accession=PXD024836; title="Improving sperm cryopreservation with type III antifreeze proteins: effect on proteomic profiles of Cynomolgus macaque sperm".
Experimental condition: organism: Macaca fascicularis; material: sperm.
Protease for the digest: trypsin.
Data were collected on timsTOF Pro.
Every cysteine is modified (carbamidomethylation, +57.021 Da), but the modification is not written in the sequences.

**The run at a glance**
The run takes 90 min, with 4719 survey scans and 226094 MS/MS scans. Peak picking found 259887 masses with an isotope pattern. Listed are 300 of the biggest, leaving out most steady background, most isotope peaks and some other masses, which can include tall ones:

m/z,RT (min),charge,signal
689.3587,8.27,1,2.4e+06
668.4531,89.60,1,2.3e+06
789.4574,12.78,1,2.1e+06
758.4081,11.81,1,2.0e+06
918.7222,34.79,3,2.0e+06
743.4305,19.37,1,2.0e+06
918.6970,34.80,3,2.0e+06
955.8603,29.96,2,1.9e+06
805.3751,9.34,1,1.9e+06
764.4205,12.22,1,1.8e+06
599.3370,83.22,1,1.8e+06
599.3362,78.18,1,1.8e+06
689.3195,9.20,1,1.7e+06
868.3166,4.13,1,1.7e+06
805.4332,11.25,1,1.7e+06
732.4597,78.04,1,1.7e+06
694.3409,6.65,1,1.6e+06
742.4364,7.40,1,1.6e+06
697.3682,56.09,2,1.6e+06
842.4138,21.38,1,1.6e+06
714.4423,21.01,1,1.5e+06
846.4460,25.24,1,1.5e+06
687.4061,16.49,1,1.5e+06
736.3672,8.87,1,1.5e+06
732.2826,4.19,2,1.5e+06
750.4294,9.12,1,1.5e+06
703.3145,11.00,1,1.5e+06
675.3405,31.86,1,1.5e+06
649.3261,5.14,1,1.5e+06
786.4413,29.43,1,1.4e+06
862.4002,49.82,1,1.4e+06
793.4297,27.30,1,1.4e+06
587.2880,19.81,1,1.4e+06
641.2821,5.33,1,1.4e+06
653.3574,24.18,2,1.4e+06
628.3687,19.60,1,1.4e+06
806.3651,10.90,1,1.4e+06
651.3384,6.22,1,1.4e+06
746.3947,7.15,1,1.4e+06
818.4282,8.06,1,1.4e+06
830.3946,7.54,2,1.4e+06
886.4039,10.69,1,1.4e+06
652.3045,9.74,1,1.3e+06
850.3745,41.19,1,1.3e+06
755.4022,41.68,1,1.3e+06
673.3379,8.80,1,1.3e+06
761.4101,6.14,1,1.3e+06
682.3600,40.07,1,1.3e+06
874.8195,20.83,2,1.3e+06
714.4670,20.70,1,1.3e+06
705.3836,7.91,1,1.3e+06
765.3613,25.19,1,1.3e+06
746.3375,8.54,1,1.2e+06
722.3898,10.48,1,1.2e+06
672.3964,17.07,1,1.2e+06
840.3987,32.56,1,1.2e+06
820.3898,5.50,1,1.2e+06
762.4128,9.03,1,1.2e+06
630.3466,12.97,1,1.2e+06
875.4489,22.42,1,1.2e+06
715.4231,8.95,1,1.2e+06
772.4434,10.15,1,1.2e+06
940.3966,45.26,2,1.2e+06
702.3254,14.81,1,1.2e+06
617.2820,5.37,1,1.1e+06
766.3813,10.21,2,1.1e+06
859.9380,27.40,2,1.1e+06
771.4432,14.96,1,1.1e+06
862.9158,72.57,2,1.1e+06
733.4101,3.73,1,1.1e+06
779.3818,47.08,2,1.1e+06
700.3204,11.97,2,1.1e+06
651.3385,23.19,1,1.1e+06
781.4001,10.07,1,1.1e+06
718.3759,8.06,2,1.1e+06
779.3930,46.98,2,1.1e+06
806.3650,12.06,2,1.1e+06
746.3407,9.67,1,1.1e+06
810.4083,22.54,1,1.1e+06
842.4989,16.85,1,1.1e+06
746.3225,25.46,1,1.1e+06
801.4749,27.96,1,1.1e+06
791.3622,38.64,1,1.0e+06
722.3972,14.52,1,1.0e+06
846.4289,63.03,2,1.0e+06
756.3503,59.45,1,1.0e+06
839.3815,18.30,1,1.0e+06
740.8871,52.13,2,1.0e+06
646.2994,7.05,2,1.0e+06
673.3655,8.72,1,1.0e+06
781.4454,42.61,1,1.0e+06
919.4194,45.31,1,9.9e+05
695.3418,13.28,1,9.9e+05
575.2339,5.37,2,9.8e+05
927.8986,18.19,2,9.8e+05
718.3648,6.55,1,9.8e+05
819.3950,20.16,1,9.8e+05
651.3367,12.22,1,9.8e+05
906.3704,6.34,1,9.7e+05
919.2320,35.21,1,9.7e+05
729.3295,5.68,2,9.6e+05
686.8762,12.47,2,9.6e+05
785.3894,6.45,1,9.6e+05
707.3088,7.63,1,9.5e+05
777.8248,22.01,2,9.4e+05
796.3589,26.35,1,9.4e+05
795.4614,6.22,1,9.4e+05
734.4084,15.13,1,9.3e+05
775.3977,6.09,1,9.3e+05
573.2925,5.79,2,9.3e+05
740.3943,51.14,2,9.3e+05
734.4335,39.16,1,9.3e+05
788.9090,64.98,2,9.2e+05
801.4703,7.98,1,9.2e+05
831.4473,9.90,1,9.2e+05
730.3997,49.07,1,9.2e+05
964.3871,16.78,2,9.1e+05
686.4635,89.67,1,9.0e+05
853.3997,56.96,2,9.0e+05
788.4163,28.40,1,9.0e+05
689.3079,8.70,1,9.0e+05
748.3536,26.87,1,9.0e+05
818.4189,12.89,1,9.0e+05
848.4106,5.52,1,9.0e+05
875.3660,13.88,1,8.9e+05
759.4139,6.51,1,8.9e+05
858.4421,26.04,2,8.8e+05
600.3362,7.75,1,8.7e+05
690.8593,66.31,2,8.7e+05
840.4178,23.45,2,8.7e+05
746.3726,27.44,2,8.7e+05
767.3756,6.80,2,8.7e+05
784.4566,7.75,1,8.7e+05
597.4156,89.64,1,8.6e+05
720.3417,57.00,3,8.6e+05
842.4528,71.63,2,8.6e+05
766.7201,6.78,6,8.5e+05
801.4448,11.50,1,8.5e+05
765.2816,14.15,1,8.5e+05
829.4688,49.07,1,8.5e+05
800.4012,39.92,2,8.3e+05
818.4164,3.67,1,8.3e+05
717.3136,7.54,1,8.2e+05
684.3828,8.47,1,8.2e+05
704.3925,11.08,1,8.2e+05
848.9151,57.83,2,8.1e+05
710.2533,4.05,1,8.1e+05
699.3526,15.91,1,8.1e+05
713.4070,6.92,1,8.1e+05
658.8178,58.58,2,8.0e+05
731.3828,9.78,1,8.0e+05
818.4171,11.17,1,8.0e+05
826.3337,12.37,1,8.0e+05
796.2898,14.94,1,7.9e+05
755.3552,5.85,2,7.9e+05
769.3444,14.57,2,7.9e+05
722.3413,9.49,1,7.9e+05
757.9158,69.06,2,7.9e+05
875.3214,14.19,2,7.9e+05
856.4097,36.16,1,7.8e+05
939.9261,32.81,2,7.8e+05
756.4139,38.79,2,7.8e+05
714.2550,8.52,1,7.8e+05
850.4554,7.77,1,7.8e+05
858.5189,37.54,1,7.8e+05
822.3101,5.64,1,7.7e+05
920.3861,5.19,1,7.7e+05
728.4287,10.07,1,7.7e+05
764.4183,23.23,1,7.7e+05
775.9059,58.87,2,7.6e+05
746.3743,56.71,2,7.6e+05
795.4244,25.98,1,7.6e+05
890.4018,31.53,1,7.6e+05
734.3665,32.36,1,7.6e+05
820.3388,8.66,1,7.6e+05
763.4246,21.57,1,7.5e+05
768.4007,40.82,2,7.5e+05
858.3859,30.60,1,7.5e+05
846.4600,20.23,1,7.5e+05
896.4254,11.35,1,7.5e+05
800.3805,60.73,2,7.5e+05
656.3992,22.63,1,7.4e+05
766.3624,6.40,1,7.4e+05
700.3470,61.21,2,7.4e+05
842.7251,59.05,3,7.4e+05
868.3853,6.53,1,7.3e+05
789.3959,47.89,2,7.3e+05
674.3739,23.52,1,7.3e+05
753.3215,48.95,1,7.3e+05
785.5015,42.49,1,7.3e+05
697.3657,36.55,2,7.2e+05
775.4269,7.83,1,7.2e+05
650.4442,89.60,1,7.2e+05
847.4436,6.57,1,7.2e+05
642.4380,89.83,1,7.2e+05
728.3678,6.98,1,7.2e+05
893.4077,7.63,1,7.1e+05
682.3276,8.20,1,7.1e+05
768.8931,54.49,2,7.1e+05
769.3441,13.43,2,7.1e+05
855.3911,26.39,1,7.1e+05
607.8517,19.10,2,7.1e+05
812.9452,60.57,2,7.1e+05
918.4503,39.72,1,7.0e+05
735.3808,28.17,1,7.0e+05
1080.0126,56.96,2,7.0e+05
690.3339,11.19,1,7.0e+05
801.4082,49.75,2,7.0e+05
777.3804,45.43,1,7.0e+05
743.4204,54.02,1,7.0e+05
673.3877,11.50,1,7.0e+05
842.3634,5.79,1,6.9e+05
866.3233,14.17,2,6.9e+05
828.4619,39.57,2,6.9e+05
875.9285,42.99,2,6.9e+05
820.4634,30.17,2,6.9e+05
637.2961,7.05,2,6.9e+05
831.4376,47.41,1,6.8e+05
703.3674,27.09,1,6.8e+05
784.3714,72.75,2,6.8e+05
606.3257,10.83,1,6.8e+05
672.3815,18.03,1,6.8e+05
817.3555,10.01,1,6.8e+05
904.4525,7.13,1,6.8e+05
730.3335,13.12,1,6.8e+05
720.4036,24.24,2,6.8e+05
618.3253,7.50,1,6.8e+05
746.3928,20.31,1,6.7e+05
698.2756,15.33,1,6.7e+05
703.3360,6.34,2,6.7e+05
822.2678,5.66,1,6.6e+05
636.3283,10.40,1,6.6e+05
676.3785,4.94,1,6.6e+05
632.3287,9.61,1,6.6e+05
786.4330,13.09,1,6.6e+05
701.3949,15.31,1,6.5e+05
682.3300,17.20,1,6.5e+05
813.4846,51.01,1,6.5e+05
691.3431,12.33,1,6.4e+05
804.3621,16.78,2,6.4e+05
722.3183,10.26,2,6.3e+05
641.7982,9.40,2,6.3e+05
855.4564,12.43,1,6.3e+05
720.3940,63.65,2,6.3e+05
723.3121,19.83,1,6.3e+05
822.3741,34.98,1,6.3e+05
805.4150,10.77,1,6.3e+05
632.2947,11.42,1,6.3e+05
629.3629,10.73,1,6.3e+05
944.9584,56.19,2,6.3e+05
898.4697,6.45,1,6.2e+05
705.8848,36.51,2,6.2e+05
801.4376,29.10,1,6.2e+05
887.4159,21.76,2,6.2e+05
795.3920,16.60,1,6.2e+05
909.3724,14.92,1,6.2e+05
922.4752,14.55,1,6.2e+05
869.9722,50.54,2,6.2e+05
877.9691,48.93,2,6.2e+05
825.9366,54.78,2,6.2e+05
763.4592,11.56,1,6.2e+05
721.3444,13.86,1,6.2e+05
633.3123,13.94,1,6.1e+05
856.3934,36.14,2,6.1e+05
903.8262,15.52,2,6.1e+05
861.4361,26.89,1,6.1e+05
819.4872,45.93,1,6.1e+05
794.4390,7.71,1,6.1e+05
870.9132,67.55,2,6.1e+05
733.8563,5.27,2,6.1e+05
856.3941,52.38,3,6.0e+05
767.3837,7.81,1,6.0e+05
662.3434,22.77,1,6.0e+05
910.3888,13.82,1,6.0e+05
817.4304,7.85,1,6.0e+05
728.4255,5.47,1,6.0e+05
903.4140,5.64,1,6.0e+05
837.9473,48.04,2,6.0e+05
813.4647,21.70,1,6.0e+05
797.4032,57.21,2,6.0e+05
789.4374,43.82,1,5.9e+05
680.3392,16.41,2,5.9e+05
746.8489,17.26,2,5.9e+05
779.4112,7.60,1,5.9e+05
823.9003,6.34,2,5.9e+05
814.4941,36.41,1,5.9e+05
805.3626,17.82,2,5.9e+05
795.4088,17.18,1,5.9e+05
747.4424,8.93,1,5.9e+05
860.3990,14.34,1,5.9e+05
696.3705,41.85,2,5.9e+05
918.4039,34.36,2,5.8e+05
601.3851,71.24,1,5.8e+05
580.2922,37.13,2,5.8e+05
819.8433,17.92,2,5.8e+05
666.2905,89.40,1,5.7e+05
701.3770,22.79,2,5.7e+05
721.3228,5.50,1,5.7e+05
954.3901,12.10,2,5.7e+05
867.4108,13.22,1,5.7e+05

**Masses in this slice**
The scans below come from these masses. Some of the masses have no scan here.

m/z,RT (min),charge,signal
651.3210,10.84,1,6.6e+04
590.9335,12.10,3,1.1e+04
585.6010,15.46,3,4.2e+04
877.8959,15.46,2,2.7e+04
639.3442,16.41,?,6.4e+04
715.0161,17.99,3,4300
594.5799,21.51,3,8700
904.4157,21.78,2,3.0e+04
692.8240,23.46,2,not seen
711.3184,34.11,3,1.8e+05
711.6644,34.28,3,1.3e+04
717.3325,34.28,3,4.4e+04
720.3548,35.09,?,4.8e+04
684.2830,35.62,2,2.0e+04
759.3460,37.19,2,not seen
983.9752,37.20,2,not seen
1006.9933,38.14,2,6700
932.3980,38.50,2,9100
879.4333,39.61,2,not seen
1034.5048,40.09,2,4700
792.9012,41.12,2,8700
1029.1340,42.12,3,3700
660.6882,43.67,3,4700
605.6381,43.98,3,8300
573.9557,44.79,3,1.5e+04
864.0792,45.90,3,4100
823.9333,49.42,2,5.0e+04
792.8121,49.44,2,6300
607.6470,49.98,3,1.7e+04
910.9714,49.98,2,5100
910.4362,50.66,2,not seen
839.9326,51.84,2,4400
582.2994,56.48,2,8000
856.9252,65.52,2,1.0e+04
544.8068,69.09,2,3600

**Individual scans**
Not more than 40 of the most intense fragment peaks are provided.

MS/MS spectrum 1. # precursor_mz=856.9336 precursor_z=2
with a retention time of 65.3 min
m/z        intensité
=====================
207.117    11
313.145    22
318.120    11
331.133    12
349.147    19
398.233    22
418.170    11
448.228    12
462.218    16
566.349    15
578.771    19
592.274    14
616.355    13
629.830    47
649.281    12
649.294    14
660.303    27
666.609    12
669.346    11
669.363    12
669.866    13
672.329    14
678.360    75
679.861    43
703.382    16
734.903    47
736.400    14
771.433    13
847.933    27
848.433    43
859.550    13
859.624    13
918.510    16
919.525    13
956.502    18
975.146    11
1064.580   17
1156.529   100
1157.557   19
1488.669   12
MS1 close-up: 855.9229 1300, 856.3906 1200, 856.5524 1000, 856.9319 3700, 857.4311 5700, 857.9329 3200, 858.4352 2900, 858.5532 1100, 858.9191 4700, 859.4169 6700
Likeliest peptide: EDLPHGFLTLAALCR
Match confidence: 0.99
Ions assigned: 448.228 -> y3, 703.382 -> y6, 1064.580 -> y9, 629.830 -> y11^2, 678.360 -> y12^2, 734.903 -> y13^2, 592.274 -> b5, 649.294 -> b6, 318.120 -> y2-17, 669.363 -> y12-18^2, 847.933 -> p-18^2, 848.433 -> p-17^2, 669.866 -> y12-18^2 isotope

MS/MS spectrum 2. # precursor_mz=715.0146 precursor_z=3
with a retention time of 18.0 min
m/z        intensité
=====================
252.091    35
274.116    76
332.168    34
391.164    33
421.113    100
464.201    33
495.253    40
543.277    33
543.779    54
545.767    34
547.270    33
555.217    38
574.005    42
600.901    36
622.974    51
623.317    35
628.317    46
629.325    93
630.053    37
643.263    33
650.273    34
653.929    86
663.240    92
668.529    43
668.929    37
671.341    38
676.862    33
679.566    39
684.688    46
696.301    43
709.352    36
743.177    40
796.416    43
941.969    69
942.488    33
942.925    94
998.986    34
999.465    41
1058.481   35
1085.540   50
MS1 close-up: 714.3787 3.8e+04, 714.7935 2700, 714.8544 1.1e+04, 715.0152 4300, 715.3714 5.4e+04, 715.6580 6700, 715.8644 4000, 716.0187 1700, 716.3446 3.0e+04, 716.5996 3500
Likeliest peptide: MECLEKPVAPQNDKNEIK
Match confidence: 0.85
Ions assigned: 1085.540 -> y9, 543.277 -> y9^2, 628.317 -> y11^2, 676.862 -> y12^2, 941.969 -> y16^2, 421.113 -> b3, 663.240 -> b5, 1058.481 -> b9, 998.986 -> b17^2, 796.416 -> y14-18^2, 709.352 -> p-17^3

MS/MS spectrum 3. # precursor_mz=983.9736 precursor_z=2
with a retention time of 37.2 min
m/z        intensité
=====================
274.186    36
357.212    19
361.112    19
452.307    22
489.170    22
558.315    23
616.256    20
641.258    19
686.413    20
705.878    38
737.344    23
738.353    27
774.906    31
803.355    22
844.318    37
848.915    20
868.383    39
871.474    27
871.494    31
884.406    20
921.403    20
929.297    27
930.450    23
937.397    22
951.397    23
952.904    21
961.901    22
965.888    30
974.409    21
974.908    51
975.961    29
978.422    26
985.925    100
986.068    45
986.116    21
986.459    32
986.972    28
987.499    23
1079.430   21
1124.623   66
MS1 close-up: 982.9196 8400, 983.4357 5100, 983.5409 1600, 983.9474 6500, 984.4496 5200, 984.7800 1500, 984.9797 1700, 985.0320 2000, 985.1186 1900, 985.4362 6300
Likeliest peptide: QAAECGPEPGVGGAGELIVR
Match confidence: 0.90
Ions assigned: 274.186 -> y2, 686.413 -> y6, 871.494 -> y9, 848.915 -> y17^2, 1079.430 -> b11-17

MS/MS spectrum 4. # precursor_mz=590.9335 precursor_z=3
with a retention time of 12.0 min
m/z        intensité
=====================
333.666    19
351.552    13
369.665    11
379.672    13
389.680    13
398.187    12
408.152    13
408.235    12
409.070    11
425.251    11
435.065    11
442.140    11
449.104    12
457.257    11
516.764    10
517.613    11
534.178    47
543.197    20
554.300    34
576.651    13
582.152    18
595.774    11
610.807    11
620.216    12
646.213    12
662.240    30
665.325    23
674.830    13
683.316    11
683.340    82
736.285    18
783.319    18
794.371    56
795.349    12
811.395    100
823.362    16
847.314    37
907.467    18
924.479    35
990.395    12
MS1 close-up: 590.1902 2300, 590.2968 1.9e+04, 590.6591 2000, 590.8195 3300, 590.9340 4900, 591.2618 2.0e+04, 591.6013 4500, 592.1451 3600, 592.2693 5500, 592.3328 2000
Likeliest peptide: M(+15.99)QEEQGQLQEELHR
Match confidence: 0.90
Ions assigned: 425.251 -> y3, 554.300 -> y4, 683.340 -> y5, 811.395 -> y6, 924.479 -> y7, 534.178 -> b4, 662.240 -> b5, 847.314 -> b7, 408.235 -> y3-17, 665.325 -> y5-18, 333.666 -> y5-17^2, 794.371 -> y6-17, 907.467 -> y7-17, 610.807 -> y10-17^2, 674.830 -> y11-18^2, 783.319 -> b7-64

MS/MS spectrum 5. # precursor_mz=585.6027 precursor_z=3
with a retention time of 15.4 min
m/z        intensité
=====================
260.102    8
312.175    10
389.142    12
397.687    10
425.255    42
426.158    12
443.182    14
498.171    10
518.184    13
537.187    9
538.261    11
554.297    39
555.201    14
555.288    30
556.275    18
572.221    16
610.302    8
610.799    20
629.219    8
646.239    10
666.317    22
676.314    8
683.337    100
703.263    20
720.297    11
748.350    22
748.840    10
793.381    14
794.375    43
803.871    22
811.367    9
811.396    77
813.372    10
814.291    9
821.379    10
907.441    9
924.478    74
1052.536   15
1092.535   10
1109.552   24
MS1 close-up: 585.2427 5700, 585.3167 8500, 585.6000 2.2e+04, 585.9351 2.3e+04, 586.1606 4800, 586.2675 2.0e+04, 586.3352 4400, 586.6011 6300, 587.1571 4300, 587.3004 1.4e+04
Relative to scan 4, this peptide measures about 15.99 Da lighter. Recurring here: that scan's y3, y4, y5, y6 and y7. Moved by the same mass: scan 4's b4 to 518.184, b5 to 646.239.
Likeliest peptide: MQEEQGQLQEELHR
Match confidence: 0.99
Ions assigned: 312.175 -> y2, 425.255 -> y3, 554.297 -> y4, 683.337 -> y5, 811.396 -> y6, 924.478 -> y7, 1052.536 -> y8, 1109.552 -> y9, 748.350 -> y12^2, 260.102 -> b2, 389.142 -> b3, 518.184 -> b4, 646.239 -> b5, 703.263 -> b6, 666.317 -> y5-17, 793.381 -> y6-18, 794.375 -> y6-17, 397.687 -> y6-17^2, 907.441 -> y7-17, 1092.535 -> y9-17, 610.302 -> y10-18^2, 610.799 -> y10-17^2, 803.871 -> y13-17^2, 629.219 -> b5-17, 814.291 -> b7-17, 443.182 -> int(EQGQ)

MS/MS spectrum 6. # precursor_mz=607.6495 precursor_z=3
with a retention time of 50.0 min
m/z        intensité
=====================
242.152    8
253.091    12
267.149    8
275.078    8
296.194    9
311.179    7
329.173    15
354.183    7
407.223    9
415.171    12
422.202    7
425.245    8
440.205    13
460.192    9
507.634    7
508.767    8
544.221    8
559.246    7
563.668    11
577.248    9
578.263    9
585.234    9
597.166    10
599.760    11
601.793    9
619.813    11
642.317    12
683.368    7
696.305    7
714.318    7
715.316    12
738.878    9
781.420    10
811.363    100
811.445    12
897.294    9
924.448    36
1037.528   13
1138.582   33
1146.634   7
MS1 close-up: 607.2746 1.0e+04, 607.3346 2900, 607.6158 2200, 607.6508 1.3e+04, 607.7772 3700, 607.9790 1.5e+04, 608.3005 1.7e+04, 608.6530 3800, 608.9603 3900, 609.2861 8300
Likeliest peptide: VDLQQVTIIPHDEWK
Match confidence: 0.90
Ions assigned: 577.248 -> y4, 714.318 -> y5, 811.363 -> y6, 924.448 -> y7, 1037.528 -> y8, 1138.582 -> y9, 683.368 -> b6, 559.246 -> y4-18, 696.305 -> y5-18, 738.878 -> y12-17^2, 253.091 -> int(HD)

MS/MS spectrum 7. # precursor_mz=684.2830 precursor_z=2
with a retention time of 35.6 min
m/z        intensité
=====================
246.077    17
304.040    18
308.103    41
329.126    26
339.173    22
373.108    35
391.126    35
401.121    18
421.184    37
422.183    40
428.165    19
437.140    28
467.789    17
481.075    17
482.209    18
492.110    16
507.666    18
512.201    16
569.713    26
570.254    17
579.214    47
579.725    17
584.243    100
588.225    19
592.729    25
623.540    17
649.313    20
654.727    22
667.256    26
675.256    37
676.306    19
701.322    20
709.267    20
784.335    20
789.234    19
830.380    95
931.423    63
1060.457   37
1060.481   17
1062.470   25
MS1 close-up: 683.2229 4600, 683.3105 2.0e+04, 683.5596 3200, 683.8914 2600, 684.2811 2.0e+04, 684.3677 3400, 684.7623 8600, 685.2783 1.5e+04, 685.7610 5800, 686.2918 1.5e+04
Likeliest peptide: FCETFVYGGCK
Match confidence: 0.99
Ions assigned: 421.184 -> y4, 584.243 -> y5, 830.380 -> y7, 931.423 -> y8, 1060.481 -> y9, 308.103 -> b2, 437.140 -> b3, 784.335 -> b6, 667.256 -> b5-18, 391.126 -> int(CET)

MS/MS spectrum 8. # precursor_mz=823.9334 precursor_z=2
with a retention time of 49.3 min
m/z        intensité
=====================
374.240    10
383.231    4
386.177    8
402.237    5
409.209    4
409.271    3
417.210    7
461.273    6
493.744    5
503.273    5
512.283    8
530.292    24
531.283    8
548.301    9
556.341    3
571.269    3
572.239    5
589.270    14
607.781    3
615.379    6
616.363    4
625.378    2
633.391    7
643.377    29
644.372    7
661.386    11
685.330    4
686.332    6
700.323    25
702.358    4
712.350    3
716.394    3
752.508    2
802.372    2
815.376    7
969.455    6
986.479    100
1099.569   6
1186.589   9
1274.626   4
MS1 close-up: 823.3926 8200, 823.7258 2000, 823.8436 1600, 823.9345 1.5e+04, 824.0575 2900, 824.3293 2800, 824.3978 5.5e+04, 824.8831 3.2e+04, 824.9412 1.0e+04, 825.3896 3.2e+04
Likeliest peptide: LIFSSIPETQIQDR
Match confidence: 0.90
Ions assigned: 531.283 -> y4, 986.479 -> y8, 493.744 -> y8^2, 1099.569 -> y9, 1186.589 -> y10, 374.240 -> b3, 461.273 -> b4, 548.301 -> b5, 661.386 -> b6, 969.455 -> y8-17, 530.292 -> b5-18, 643.377 -> b6-18, 633.391 -> a6

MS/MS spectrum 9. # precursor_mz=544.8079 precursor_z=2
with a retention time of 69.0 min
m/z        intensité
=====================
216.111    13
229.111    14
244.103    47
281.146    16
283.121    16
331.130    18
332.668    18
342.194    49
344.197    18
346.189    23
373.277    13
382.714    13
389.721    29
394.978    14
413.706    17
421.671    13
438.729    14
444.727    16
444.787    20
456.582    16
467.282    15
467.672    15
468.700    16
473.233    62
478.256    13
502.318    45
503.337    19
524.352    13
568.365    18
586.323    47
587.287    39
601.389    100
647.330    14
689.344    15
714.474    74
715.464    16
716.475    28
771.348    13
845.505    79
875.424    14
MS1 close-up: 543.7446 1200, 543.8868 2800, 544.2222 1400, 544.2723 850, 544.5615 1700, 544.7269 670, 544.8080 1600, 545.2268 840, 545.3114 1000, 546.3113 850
Likeliest peptide: GWMIVEILK
Match confidence: 0.99
Ions assigned: 373.277 -> y3, 502.318 -> y4, 601.389 -> y5, 714.474 -> y6, 845.505 -> y7, 244.103 -> b2, 587.287 -> b5, 216.111 -> a2, 344.197 -> int(MIV)

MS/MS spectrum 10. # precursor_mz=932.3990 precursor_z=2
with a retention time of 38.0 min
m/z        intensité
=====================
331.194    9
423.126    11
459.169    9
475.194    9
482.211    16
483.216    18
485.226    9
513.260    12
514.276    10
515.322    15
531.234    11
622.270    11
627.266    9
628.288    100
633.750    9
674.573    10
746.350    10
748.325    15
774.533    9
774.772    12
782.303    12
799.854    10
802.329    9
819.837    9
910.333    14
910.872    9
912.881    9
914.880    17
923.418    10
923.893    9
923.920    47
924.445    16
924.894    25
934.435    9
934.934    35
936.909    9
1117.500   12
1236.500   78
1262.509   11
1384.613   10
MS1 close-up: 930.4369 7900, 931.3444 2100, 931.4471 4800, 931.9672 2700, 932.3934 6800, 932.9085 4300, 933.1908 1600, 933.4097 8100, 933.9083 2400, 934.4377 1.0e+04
Likeliest peptide: PQSLSDPNNYHEFCR
Match confidence: 0.70
Ions assigned: 482.211 -> y3, 1236.500 -> y9, 819.837 -> y13^2, 513.260 -> b5, 628.288 -> b6, 627.266 -> b11^2, 923.893 -> p-17^2

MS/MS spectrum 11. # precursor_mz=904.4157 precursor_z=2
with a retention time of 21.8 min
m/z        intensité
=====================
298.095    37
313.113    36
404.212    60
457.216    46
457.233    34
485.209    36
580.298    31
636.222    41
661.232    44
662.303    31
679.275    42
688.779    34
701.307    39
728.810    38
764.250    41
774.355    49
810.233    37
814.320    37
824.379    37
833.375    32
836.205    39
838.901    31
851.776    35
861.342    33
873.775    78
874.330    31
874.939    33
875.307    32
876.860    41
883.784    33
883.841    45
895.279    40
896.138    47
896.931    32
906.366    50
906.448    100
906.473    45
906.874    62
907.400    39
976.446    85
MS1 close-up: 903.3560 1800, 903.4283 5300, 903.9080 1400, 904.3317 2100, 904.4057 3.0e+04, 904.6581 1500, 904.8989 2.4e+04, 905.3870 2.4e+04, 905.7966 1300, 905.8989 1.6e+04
Likeliest peptide: YPSHSFIGEESVAAGEK
Match confidence: 0.90
Ions assigned: 404.212 -> y4, 976.446 -> y10, 774.355 -> y15^2, 485.209 -> b4, 457.233 -> y5-18, 701.307 -> b6-18, 457.216 -> a4

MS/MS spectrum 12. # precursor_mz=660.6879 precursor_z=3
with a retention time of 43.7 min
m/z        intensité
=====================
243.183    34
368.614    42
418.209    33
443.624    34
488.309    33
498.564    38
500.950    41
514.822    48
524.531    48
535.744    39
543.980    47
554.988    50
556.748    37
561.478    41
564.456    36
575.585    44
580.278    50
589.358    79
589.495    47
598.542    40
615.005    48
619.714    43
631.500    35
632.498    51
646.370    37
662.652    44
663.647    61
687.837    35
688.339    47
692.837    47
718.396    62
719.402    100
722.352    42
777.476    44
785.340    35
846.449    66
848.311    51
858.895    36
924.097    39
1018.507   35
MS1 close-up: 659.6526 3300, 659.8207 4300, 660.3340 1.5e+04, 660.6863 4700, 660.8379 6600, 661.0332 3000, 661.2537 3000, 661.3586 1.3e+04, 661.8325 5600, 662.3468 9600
Likeliest peptide: LIHLQK(+43.01)WDGQETTLVR
Match confidence: 0.35
Ions assigned: 488.309 -> y4, 589.358 -> y5, 718.396 -> y6, 846.449 -> y7, 1018.507 -> y9, 688.339 -> y11^2, 687.837 -> b11-17^2

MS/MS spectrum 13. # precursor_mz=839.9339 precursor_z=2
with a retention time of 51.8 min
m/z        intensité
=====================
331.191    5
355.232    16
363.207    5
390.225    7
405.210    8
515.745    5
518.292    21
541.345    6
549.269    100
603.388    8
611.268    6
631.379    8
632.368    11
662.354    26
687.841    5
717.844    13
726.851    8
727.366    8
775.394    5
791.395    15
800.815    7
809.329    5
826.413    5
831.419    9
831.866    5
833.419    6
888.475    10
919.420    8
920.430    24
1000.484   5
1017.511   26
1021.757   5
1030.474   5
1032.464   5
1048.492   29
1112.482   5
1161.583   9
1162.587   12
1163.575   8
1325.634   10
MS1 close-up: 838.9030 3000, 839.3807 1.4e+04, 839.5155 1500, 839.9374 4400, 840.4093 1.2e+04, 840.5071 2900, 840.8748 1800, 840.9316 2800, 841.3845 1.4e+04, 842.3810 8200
Likeliest peptide: LLQYIQEEIPNYR
Match confidence: 0.99
Ions assigned: 549.269 -> y4, 662.354 -> y5, 791.395 -> y6, 920.430 -> y7, 1048.492 -> y8, 1161.583 -> y9, 726.851 -> y11^2, 355.232 -> b3, 518.292 -> b4, 631.379 -> b5, 888.475 -> b7, 1017.511 -> b8, 1030.474 -> y8-18, 515.745 -> y8-18^2, 717.844 -> y11-18^2, 1000.484 -> b8-17, 831.419 -> p-17^2, 405.210 -> int(LQY), 1162.587 -> y9 isotope

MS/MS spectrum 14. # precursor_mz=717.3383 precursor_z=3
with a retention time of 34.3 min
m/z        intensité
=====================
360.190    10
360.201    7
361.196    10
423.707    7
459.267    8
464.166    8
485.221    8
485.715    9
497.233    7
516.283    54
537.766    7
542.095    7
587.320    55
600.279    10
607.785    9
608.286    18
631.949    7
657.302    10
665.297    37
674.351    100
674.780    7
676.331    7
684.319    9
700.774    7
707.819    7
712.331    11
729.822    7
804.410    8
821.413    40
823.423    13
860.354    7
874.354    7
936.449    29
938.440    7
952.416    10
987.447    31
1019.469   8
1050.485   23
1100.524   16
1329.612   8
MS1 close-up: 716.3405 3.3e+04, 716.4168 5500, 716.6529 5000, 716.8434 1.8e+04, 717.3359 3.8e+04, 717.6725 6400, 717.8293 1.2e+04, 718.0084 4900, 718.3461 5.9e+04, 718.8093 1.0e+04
Likeliest peptide: LTGFHETSNINDFSAGVANR
Match confidence: 0.90
Ions assigned: 360.201 -> y3, 459.267 -> y4, 516.283 -> y5, 587.320 -> y6, 674.351 -> y7, 821.413 -> y8, 936.449 -> y9, 1050.485 -> y10, 987.447 -> b9, 1100.524 -> b10, 607.785 -> b11^2, 1329.612 -> b12, 665.297 -> b12^2, 804.410 -> y8-17, 485.221 -> b9-18^2, 485.715 -> b9-17^2, 729.822 -> b13-18^2

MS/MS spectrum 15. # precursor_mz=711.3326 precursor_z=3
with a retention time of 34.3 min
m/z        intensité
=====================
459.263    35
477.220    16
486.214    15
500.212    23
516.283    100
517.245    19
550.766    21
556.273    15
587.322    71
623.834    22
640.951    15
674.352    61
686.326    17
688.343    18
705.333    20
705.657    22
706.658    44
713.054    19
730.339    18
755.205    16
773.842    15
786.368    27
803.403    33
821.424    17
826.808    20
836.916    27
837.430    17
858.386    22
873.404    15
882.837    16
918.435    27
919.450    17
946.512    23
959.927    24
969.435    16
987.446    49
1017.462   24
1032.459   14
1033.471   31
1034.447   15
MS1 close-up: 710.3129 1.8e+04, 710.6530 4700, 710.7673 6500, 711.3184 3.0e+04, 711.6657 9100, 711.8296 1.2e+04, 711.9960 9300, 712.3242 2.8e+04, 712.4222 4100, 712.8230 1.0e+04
Against scan 14, the neutral mass is about 18.02 Da lighter. Shared peaks include that scan's b9, y4, y5, y6, y7 and y8. Shifted by that mass: that scan's y9 to 918.435.
Likeliest peptide: LTGFHETSNIND(-18.01)FSAGVANR
Match confidence: 0.90
Ions assigned: 459.263 -> y4, 516.283 -> y5, 587.322 -> y6, 674.352 -> y7, 821.424 -> y8, 918.435 -> y9, 786.368 -> b7, 873.404 -> b8, 987.446 -> b9, 550.766 -> b10^2, 803.403 -> y8-18, 969.435 -> b9-18, 705.333 -> p-18^3, 705.657 -> p-17^3

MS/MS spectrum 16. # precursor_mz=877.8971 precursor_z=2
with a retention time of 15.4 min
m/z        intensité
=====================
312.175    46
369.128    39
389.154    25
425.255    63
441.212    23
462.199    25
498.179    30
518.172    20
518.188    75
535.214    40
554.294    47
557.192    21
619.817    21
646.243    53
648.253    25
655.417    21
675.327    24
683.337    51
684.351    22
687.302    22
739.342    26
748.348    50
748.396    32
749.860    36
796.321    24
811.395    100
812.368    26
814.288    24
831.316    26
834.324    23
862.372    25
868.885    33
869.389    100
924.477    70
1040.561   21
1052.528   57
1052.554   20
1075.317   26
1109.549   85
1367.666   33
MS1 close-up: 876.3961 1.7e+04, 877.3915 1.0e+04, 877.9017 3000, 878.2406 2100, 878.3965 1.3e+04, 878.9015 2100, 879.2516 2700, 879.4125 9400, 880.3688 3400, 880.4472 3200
Same neutral mass as scan 5, in a different charge state and at about the same time. Recurring here: that scan's y3, y4, y5, y6, y7, y8, y9 and y12^2.
Likeliest peptide: MQEEQGQLQEELHR
Match confidence: 0.99
Ions assigned: 312.175 -> y2, 425.255 -> y3, 554.294 -> y4, 683.337 -> y5, 811.395 -> y6, 924.477 -> y7, 1052.554 -> y8, 1109.549 -> y9, 748.348 -> y12^2, 812.368 -> y13^2, 518.188 -> b4, 646.243 -> b5, 831.316 -> b7, 675.327 -> y11-17^2, 739.342 -> y12-18^2, 814.288 -> b7-17, 868.885 -> p-18^2, 869.389 -> p-17^2

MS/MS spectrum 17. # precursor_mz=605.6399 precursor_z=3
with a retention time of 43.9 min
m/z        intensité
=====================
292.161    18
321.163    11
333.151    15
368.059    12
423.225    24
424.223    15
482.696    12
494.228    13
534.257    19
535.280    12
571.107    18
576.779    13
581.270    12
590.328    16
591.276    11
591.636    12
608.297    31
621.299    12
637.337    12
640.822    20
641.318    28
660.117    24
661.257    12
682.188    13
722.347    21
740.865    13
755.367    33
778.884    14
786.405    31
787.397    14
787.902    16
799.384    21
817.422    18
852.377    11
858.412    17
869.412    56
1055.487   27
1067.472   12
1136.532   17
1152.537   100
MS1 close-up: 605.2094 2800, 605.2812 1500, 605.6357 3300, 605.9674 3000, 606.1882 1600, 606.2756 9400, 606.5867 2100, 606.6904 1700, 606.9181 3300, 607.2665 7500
Likeliest peptide: SIK(+43.01)YKPWNFGQFEK
Match confidence: 0.50
Not ruled out: (+43.01)-SIKYKPWNFGQFEK - 0.35
Ions assigned, assuming the first: 423.225 -> y3, 608.297 -> y5, 755.367 -> y6, 869.412 -> y7, 1055.487 -> y8, 1152.537 -> y9, 576.779 -> y9^2, 640.822 -> y10^2, 722.347 -> y11^2, 535.280 -> b4, 534.257 -> y4-17, 591.276 -> y5-17, 852.377 -> y7-17, 799.384 -> y12-17^2, 292.161 -> int(YK), 333.151 -> int(FGQ), 641.318 -> y10^2 isotope

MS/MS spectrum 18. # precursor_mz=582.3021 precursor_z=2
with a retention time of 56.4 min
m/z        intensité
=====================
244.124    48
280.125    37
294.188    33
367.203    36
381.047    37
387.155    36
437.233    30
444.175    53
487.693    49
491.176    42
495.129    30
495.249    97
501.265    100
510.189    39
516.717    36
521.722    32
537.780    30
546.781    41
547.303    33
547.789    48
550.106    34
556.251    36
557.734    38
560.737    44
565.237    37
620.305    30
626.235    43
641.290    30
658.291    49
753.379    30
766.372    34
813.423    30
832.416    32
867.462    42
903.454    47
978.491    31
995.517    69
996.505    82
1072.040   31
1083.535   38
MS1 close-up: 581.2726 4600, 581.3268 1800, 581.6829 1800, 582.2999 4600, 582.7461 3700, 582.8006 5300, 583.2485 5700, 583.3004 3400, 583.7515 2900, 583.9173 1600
Likeliest peptide: unassigned

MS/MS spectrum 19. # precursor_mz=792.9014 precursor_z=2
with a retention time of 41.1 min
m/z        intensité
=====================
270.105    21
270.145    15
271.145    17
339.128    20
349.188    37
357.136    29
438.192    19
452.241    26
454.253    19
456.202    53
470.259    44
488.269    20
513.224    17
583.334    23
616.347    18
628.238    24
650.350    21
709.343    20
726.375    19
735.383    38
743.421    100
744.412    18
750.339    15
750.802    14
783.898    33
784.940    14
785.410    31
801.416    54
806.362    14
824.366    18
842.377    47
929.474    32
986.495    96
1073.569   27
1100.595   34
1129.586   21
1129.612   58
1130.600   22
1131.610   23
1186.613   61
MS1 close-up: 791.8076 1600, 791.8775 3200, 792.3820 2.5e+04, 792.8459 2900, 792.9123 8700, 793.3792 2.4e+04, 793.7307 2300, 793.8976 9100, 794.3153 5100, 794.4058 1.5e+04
Likeliest peptide: DPGSVGDTIPSAELVK
Match confidence: 0.90
Ions assigned: 743.421 -> y7, 1129.586 -> y11, 735.383 -> y15^2, 270.105 -> b3, 357.136 -> b4, 456.202 -> b5, 513.224 -> b6, 842.377 -> b9, 726.375 -> y15-18^2, 339.128 -> b4-18, 438.192 -> b5-18, 824.366 -> b9-18, 783.898 -> p-18^2

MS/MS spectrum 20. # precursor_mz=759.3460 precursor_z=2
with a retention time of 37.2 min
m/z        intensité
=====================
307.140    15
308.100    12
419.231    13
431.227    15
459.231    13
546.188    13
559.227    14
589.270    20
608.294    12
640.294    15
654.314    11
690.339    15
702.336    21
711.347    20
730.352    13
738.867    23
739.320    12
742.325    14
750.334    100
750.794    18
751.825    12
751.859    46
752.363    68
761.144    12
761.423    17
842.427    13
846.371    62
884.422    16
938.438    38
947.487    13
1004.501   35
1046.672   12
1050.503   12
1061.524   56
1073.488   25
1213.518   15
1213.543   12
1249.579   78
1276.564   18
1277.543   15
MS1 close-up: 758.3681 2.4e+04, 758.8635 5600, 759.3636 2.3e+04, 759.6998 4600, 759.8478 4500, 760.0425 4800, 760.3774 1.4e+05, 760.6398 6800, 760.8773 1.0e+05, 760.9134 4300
Likeliest peptide: EIDSNIEQMSSHK
Match confidence: 0.45
Ions assigned: 589.270 -> y5, 846.371 -> y7, 1073.488 -> y9, 559.227 -> b5, 654.314 -> b6-18, 750.334 -> p-18^2

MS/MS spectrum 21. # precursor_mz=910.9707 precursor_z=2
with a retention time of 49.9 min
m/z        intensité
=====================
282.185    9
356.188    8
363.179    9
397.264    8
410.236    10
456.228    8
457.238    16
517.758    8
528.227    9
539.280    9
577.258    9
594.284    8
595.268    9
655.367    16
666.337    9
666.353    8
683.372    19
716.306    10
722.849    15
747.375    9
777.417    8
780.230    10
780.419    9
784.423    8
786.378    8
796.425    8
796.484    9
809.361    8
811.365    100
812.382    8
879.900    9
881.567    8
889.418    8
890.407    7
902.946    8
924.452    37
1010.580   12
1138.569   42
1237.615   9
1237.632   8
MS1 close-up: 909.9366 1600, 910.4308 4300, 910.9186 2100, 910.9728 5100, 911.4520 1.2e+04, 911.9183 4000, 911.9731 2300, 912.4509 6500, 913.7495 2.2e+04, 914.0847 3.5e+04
Same neutral mass as scan 6, at another charge and at about the same time. Shared peaks include scan 6's b6, y4, y6, y7 and y9.
Likeliest peptide: VDLQQVTIIPHDEWK
Match confidence: 0.90
Ions assigned: 577.258 -> y4, 811.365 -> y6, 924.452 -> y7, 1138.569 -> y9, 1237.632 -> y10, 747.375 -> y12^2, 683.372 -> b6, 784.423 -> b7, 1010.580 -> b9, 666.353 -> b6-17, 356.188 -> int(QQV), 457.238 -> int(QQVT)

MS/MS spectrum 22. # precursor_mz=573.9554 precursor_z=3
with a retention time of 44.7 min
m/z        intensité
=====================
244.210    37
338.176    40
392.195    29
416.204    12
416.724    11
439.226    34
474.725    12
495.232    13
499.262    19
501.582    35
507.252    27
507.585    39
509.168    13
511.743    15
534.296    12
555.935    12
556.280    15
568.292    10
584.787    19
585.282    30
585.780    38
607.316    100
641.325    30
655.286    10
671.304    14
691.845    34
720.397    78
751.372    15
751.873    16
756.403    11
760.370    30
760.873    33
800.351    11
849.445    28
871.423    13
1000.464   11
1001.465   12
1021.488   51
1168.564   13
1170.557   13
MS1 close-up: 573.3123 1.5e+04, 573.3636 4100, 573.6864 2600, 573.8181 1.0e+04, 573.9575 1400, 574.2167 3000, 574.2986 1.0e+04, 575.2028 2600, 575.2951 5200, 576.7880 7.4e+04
Likeliest peptide: KAAHEALQDFQKYK(+43.01)
Match confidence: 0.20
Not ruled out: KAAHEALQDFQK(+43.01)YK - 0.10
Ions assigned, assuming the first: 756.403 -> y5, 871.423 -> y6, 760.873 -> y12^2, 507.585 -> y12^3, 849.445 -> b8, 556.280 -> b10^2, 751.873 -> y12-18^2, 416.724 -> b8-17^2, 568.292 -> p-17^3

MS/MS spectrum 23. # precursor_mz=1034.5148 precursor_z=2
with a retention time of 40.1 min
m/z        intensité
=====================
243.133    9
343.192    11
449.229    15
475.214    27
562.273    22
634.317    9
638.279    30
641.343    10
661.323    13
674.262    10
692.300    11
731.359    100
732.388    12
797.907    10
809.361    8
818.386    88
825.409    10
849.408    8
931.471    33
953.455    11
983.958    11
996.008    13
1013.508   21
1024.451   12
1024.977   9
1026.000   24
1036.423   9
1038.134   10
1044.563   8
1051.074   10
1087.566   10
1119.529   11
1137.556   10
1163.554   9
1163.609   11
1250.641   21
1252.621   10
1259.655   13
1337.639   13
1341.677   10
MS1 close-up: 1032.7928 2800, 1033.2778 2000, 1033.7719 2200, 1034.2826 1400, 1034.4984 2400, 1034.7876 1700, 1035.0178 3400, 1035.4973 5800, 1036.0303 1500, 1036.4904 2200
Likeliest peptide: LETMYK(+43.01)SQLLSPGQTSNK
Match confidence: 0.90
Ions assigned: 449.229 -> y4, 634.317 -> y6, 731.359 -> y7, 818.386 -> y8, 931.471 -> y9, 1044.563 -> y10, 1259.655 -> y12, 243.133 -> b2, 475.214 -> b4, 638.279 -> b5, 1024.451 -> b8, 1137.556 -> b9, 1250.641 -> b10, 1119.529 -> b9-18, 1026.000 -> p-17^2

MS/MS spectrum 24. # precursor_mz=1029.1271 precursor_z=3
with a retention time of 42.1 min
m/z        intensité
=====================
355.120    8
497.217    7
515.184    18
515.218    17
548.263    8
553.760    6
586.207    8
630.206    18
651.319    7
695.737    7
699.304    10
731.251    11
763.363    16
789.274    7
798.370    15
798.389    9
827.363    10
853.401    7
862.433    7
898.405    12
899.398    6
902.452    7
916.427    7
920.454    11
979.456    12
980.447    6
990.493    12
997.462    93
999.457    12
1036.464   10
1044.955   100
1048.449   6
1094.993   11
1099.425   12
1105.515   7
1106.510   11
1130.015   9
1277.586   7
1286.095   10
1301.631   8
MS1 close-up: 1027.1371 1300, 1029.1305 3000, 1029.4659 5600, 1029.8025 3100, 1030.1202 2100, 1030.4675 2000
Likeliest peptide: AQPSMPSQAVPCQEDTGPVDAGVASGQSWK
Match confidence: 0.90
Ions assigned: 763.363 -> y7, 862.433 -> y8, 990.493 -> y10, 1105.515 -> y11, 1301.631 -> y13, 651.319 -> y13^2, 916.427 -> y18^2, 1044.955 -> y20^2, 1130.015 -> y22^2, 1286.095 -> y25^2, 515.218 -> b5, 699.304 -> b7, 827.363 -> b8, 898.405 -> b9, 997.462 -> b10, 1277.586 -> y25-17^2, 497.217 -> b5-18, 979.456 -> b10-18, 980.447 -> b10-17, 515.184 -> int(PCQE)

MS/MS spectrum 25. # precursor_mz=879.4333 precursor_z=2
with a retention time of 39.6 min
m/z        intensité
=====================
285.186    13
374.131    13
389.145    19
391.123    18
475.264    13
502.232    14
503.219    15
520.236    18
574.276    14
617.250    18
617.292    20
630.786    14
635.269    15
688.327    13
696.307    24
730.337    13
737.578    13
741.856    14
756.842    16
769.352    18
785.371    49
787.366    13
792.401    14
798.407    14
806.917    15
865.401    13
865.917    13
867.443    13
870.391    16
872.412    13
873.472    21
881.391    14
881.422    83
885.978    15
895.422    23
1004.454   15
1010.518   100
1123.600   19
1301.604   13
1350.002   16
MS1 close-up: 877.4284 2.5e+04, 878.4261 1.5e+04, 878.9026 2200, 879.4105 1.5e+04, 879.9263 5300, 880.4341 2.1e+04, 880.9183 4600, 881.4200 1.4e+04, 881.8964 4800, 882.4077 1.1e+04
Likeliest peptide: SSTMLDLPKPPAEDTR
Match confidence: 0.90
Ions assigned: 688.327 -> y6, 785.371 -> y7, 1010.518 -> y9, 1123.600 -> y10, 792.401 -> y14^2, 520.236 -> b5, 635.269 -> b6, 741.856 -> b14^2, 389.145 -> b4-18, 502.232 -> b5-18, 617.250 -> b6-18, 730.337 -> b7-18

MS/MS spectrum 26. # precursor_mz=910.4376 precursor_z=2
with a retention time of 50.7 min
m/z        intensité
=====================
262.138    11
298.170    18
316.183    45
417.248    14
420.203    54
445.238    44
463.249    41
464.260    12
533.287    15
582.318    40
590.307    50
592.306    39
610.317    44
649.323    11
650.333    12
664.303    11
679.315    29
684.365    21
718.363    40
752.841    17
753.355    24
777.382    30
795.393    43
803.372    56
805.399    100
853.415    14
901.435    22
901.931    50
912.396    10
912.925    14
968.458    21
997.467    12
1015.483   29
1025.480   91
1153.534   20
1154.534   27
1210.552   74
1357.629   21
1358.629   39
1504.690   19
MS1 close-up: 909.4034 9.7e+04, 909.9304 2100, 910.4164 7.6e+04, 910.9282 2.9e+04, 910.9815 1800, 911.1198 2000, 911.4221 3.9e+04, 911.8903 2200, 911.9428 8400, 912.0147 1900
Likeliest peptide: TLTFFGQGYSQGLGTDK
Match confidence: 0.99
Ions assigned: 262.138 -> y2, 420.203 -> y4, 533.287 -> y5, 590.307 -> y6, 718.363 -> y7, 805.399 -> y8, 968.458 -> y9, 1025.480 -> y10, 1153.534 -> y11, 1210.552 -> y12, 1357.629 -> y13, 679.315 -> y13^2, 1504.690 -> y14, 752.841 -> y14^2, 803.372 -> y15^2, 316.183 -> b3, 463.249 -> b4, 610.317 -> b5, 795.393 -> b7, 1015.483 -> b9, 298.170 -> b3-18, 445.238 -> b4-18, 592.306 -> b5-18, 649.323 -> b6-18, 777.382 -> b7-18, 997.467 -> b9-18, 582.318 -> a5, 901.435 -> p-18^2, 901.931 -> p-17^2, 1154.534 -> y11 isotope

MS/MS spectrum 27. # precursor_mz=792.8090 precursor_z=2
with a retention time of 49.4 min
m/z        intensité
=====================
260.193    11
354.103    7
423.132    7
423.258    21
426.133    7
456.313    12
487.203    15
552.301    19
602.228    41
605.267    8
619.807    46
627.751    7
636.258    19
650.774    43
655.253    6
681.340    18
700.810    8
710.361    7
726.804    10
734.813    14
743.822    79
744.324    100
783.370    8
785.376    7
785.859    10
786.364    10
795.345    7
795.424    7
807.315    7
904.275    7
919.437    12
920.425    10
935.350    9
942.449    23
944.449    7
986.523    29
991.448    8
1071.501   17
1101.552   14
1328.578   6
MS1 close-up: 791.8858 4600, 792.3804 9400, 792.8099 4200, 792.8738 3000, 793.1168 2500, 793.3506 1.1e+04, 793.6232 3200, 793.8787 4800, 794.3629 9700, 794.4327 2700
Likeliest peptide: SVS(+79.97)CENFEEYLK
Match confidence: 0.90
Not ruled out: S(+79.97)VSCENFEEYLK - 0.10
Ions assigned, assuming the first: 260.193 -> y2, 423.258 -> y3, 552.301 -> y4, 681.340 -> y5, 942.449 -> y7, 1071.501 -> y8, 354.103 -> b3, 904.275 -> b7, 650.774 -> y10-98^2, 935.350 -> b8-98, 743.822 -> p-98^2, 744.324 -> p-98^2 isotope

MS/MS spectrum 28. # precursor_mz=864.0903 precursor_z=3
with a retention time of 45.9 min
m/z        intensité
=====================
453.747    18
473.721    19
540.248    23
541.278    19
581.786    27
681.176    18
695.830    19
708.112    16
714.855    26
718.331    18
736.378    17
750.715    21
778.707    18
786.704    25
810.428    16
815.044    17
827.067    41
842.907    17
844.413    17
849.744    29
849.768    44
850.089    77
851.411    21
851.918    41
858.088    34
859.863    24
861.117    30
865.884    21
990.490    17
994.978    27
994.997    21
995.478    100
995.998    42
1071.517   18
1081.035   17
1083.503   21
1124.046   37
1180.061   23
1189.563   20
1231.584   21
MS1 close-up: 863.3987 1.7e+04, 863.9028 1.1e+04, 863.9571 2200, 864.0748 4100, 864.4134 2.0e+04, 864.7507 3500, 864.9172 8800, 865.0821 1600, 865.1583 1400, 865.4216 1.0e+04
Likeliest peptide: LTESK(+43.01)STVPHAYATADCDLGAVLK
Match confidence: 0.35
Ions assigned: 990.490 -> y9, 581.786 -> y11^2, 851.411 -> y16^2, 994.997 -> y19^2, 1124.046 -> y21^2, 714.855 -> b13^2, 842.907 -> y16-17^2, 1071.517 -> y20-18^2, 1180.061 -> y22-17^2, 858.088 -> p-18^3, 851.918 -> y16^2 isotope

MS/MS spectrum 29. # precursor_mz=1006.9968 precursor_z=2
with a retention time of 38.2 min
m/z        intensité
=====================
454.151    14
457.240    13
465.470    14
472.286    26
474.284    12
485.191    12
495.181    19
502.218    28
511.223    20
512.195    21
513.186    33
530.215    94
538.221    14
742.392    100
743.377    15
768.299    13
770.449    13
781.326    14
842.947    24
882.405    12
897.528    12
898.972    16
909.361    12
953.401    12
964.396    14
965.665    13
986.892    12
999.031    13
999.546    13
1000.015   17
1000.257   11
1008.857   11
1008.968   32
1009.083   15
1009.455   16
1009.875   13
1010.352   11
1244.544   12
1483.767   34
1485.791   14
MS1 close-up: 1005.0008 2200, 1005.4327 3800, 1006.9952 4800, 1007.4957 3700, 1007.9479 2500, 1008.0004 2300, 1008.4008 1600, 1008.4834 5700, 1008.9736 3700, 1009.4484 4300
Likeliest peptide: no reliable match

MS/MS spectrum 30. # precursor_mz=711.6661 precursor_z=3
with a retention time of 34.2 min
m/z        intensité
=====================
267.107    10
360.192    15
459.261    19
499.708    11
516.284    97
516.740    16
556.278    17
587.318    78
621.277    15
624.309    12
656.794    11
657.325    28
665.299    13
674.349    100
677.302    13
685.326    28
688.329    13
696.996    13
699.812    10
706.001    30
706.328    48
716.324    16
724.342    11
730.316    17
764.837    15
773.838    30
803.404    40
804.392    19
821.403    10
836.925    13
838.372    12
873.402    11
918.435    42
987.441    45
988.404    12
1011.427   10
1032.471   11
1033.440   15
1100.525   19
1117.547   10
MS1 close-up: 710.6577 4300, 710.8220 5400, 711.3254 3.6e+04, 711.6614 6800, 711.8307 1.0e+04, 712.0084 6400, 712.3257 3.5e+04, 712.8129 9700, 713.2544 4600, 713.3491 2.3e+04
Against scan 14, this peptide measures about 17.02 Da lighter. Recurring here: scan 14's b9, b10, y3, y4, y5, y6, y7 and y8. Moved by the same mass, divided by the ion's charge: scan 14's b12^2 to 656.794.
Likeliest peptide: LTGFHETSNIN(-17.03)DFSAGVANR
Match confidence: 0.55
Ions assigned: 360.192 -> y3, 459.261 -> y4, 516.284 -> y5, 587.318 -> y6, 674.349 -> y7, 821.403 -> y8, 1033.440 -> y10, 621.277 -> y17^3, 556.278 -> b5, 685.326 -> b6, 873.402 -> b8, 987.441 -> b9, 1100.525 -> b10, 656.794 -> b12^2, 730.316 -> b13^2, 773.838 -> b14^2, 657.325 -> y7-17, 803.404 -> y8-18, 804.392 -> y8-17, 918.435 -> y9-18, 665.299 -> y13-18^2, 716.324 -> y14-17^2, 764.837 -> b14-18^2, 706.001 -> p-17^3, 267.107 -> int(HE)

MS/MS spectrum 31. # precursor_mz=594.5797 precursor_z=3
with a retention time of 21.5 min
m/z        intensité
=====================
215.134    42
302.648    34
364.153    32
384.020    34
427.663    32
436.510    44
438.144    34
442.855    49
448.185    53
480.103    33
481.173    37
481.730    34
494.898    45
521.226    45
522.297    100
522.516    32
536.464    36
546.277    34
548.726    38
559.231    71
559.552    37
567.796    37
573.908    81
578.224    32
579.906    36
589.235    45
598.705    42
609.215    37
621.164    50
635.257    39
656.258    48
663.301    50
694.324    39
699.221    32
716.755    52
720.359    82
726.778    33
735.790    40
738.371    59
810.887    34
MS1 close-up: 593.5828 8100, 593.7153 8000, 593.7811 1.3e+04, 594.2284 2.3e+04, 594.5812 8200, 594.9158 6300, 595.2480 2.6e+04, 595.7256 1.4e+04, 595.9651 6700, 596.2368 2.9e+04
Likeliest peptide: no peptide assigned

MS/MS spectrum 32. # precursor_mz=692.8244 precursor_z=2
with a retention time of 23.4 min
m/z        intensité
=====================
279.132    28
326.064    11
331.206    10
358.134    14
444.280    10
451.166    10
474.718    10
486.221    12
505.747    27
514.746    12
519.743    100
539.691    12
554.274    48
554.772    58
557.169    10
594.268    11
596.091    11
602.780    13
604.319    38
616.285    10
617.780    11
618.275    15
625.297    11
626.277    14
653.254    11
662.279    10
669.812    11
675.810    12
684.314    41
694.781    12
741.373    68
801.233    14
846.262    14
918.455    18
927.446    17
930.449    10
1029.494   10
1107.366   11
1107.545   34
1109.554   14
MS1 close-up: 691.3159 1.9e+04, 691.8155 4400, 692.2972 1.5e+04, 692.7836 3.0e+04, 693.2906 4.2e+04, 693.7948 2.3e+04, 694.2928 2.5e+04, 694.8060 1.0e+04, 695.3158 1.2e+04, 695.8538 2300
Likeliest peptide: YNPT(-18.01)WHCIVGR
Match confidence: 0.90
Ions assigned: 331.206 -> y3, 604.319 -> y5, 741.373 -> y6, 927.446 -> y7, 505.747 -> y8^2, 1107.545 -> y9, 554.274 -> y9^2, 602.780 -> y10-17^2, 358.134 -> b3-17, 684.314 -> p-17^2, 554.772 -> y9^2 isotope

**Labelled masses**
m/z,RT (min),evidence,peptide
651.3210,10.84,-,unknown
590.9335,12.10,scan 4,M(+15.99)QEEQGQLQEELHR
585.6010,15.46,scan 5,MQEEQGQLQEELHR
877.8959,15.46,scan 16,MQEEQGQLQEELHR
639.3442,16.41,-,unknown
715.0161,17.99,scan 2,MECLEKPVAPQNDKNEIK
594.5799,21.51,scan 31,unknown
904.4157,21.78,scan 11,YPSHSFIGEESVAAGEK
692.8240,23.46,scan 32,YNPT(-18.01)WHCIVGR
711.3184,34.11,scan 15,LTGFHETSNIND(-18.01)FSAGVANR
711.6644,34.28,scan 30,LTGFHETSNIN(-17.03)DFSAGVANR (uncertain)
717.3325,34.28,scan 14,LTGFHETSNINDFSAGVANR
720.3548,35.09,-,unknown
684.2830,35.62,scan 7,FCETFVYGGCK
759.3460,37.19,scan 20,EIDSNIEQMSSHK (only a guess)
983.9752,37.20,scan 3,QAAECGPEPGVGGAGELIVR
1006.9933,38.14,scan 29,unknown
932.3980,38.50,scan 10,PQSLSDPNNYHEFCR (uncertain)
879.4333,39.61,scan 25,SSTMLDLPKPPAEDTR
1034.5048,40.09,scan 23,LETMYK(+43.01)SQLLSPGQTSNK
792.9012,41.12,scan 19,DPGSVGDTIPSAELVK
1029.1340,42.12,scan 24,AQPSMPSQAVPCQEDTGPVDAGVASGQSWK
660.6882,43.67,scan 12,LIHLQK(+43.01)WDGQETTLVR (only a guess)
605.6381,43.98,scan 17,SIK(+43.01)YKPWNFGQFEK (site uncertain)
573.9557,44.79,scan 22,KAAHEALQDFQKYK(+43.01) (only a guess)
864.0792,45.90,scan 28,LTESK(+43.01)STVPHAYATADCDLGAVLK (only a guess)
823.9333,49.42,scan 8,LIFSSIPETQIQDR
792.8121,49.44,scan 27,SVS(+79.97)CENFEEYLK (site uncertain)
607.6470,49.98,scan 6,VDLQQVTIIPHDEWK
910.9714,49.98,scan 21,VDLQQVTIIPHDEWK
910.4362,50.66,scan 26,TLTFFGQGYSQGLGTDK
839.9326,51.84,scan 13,LLQYIQEEIPNYR
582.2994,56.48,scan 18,unknown
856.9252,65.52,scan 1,EDLPHGFLTLAALCR
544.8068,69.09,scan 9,GWMIVEILK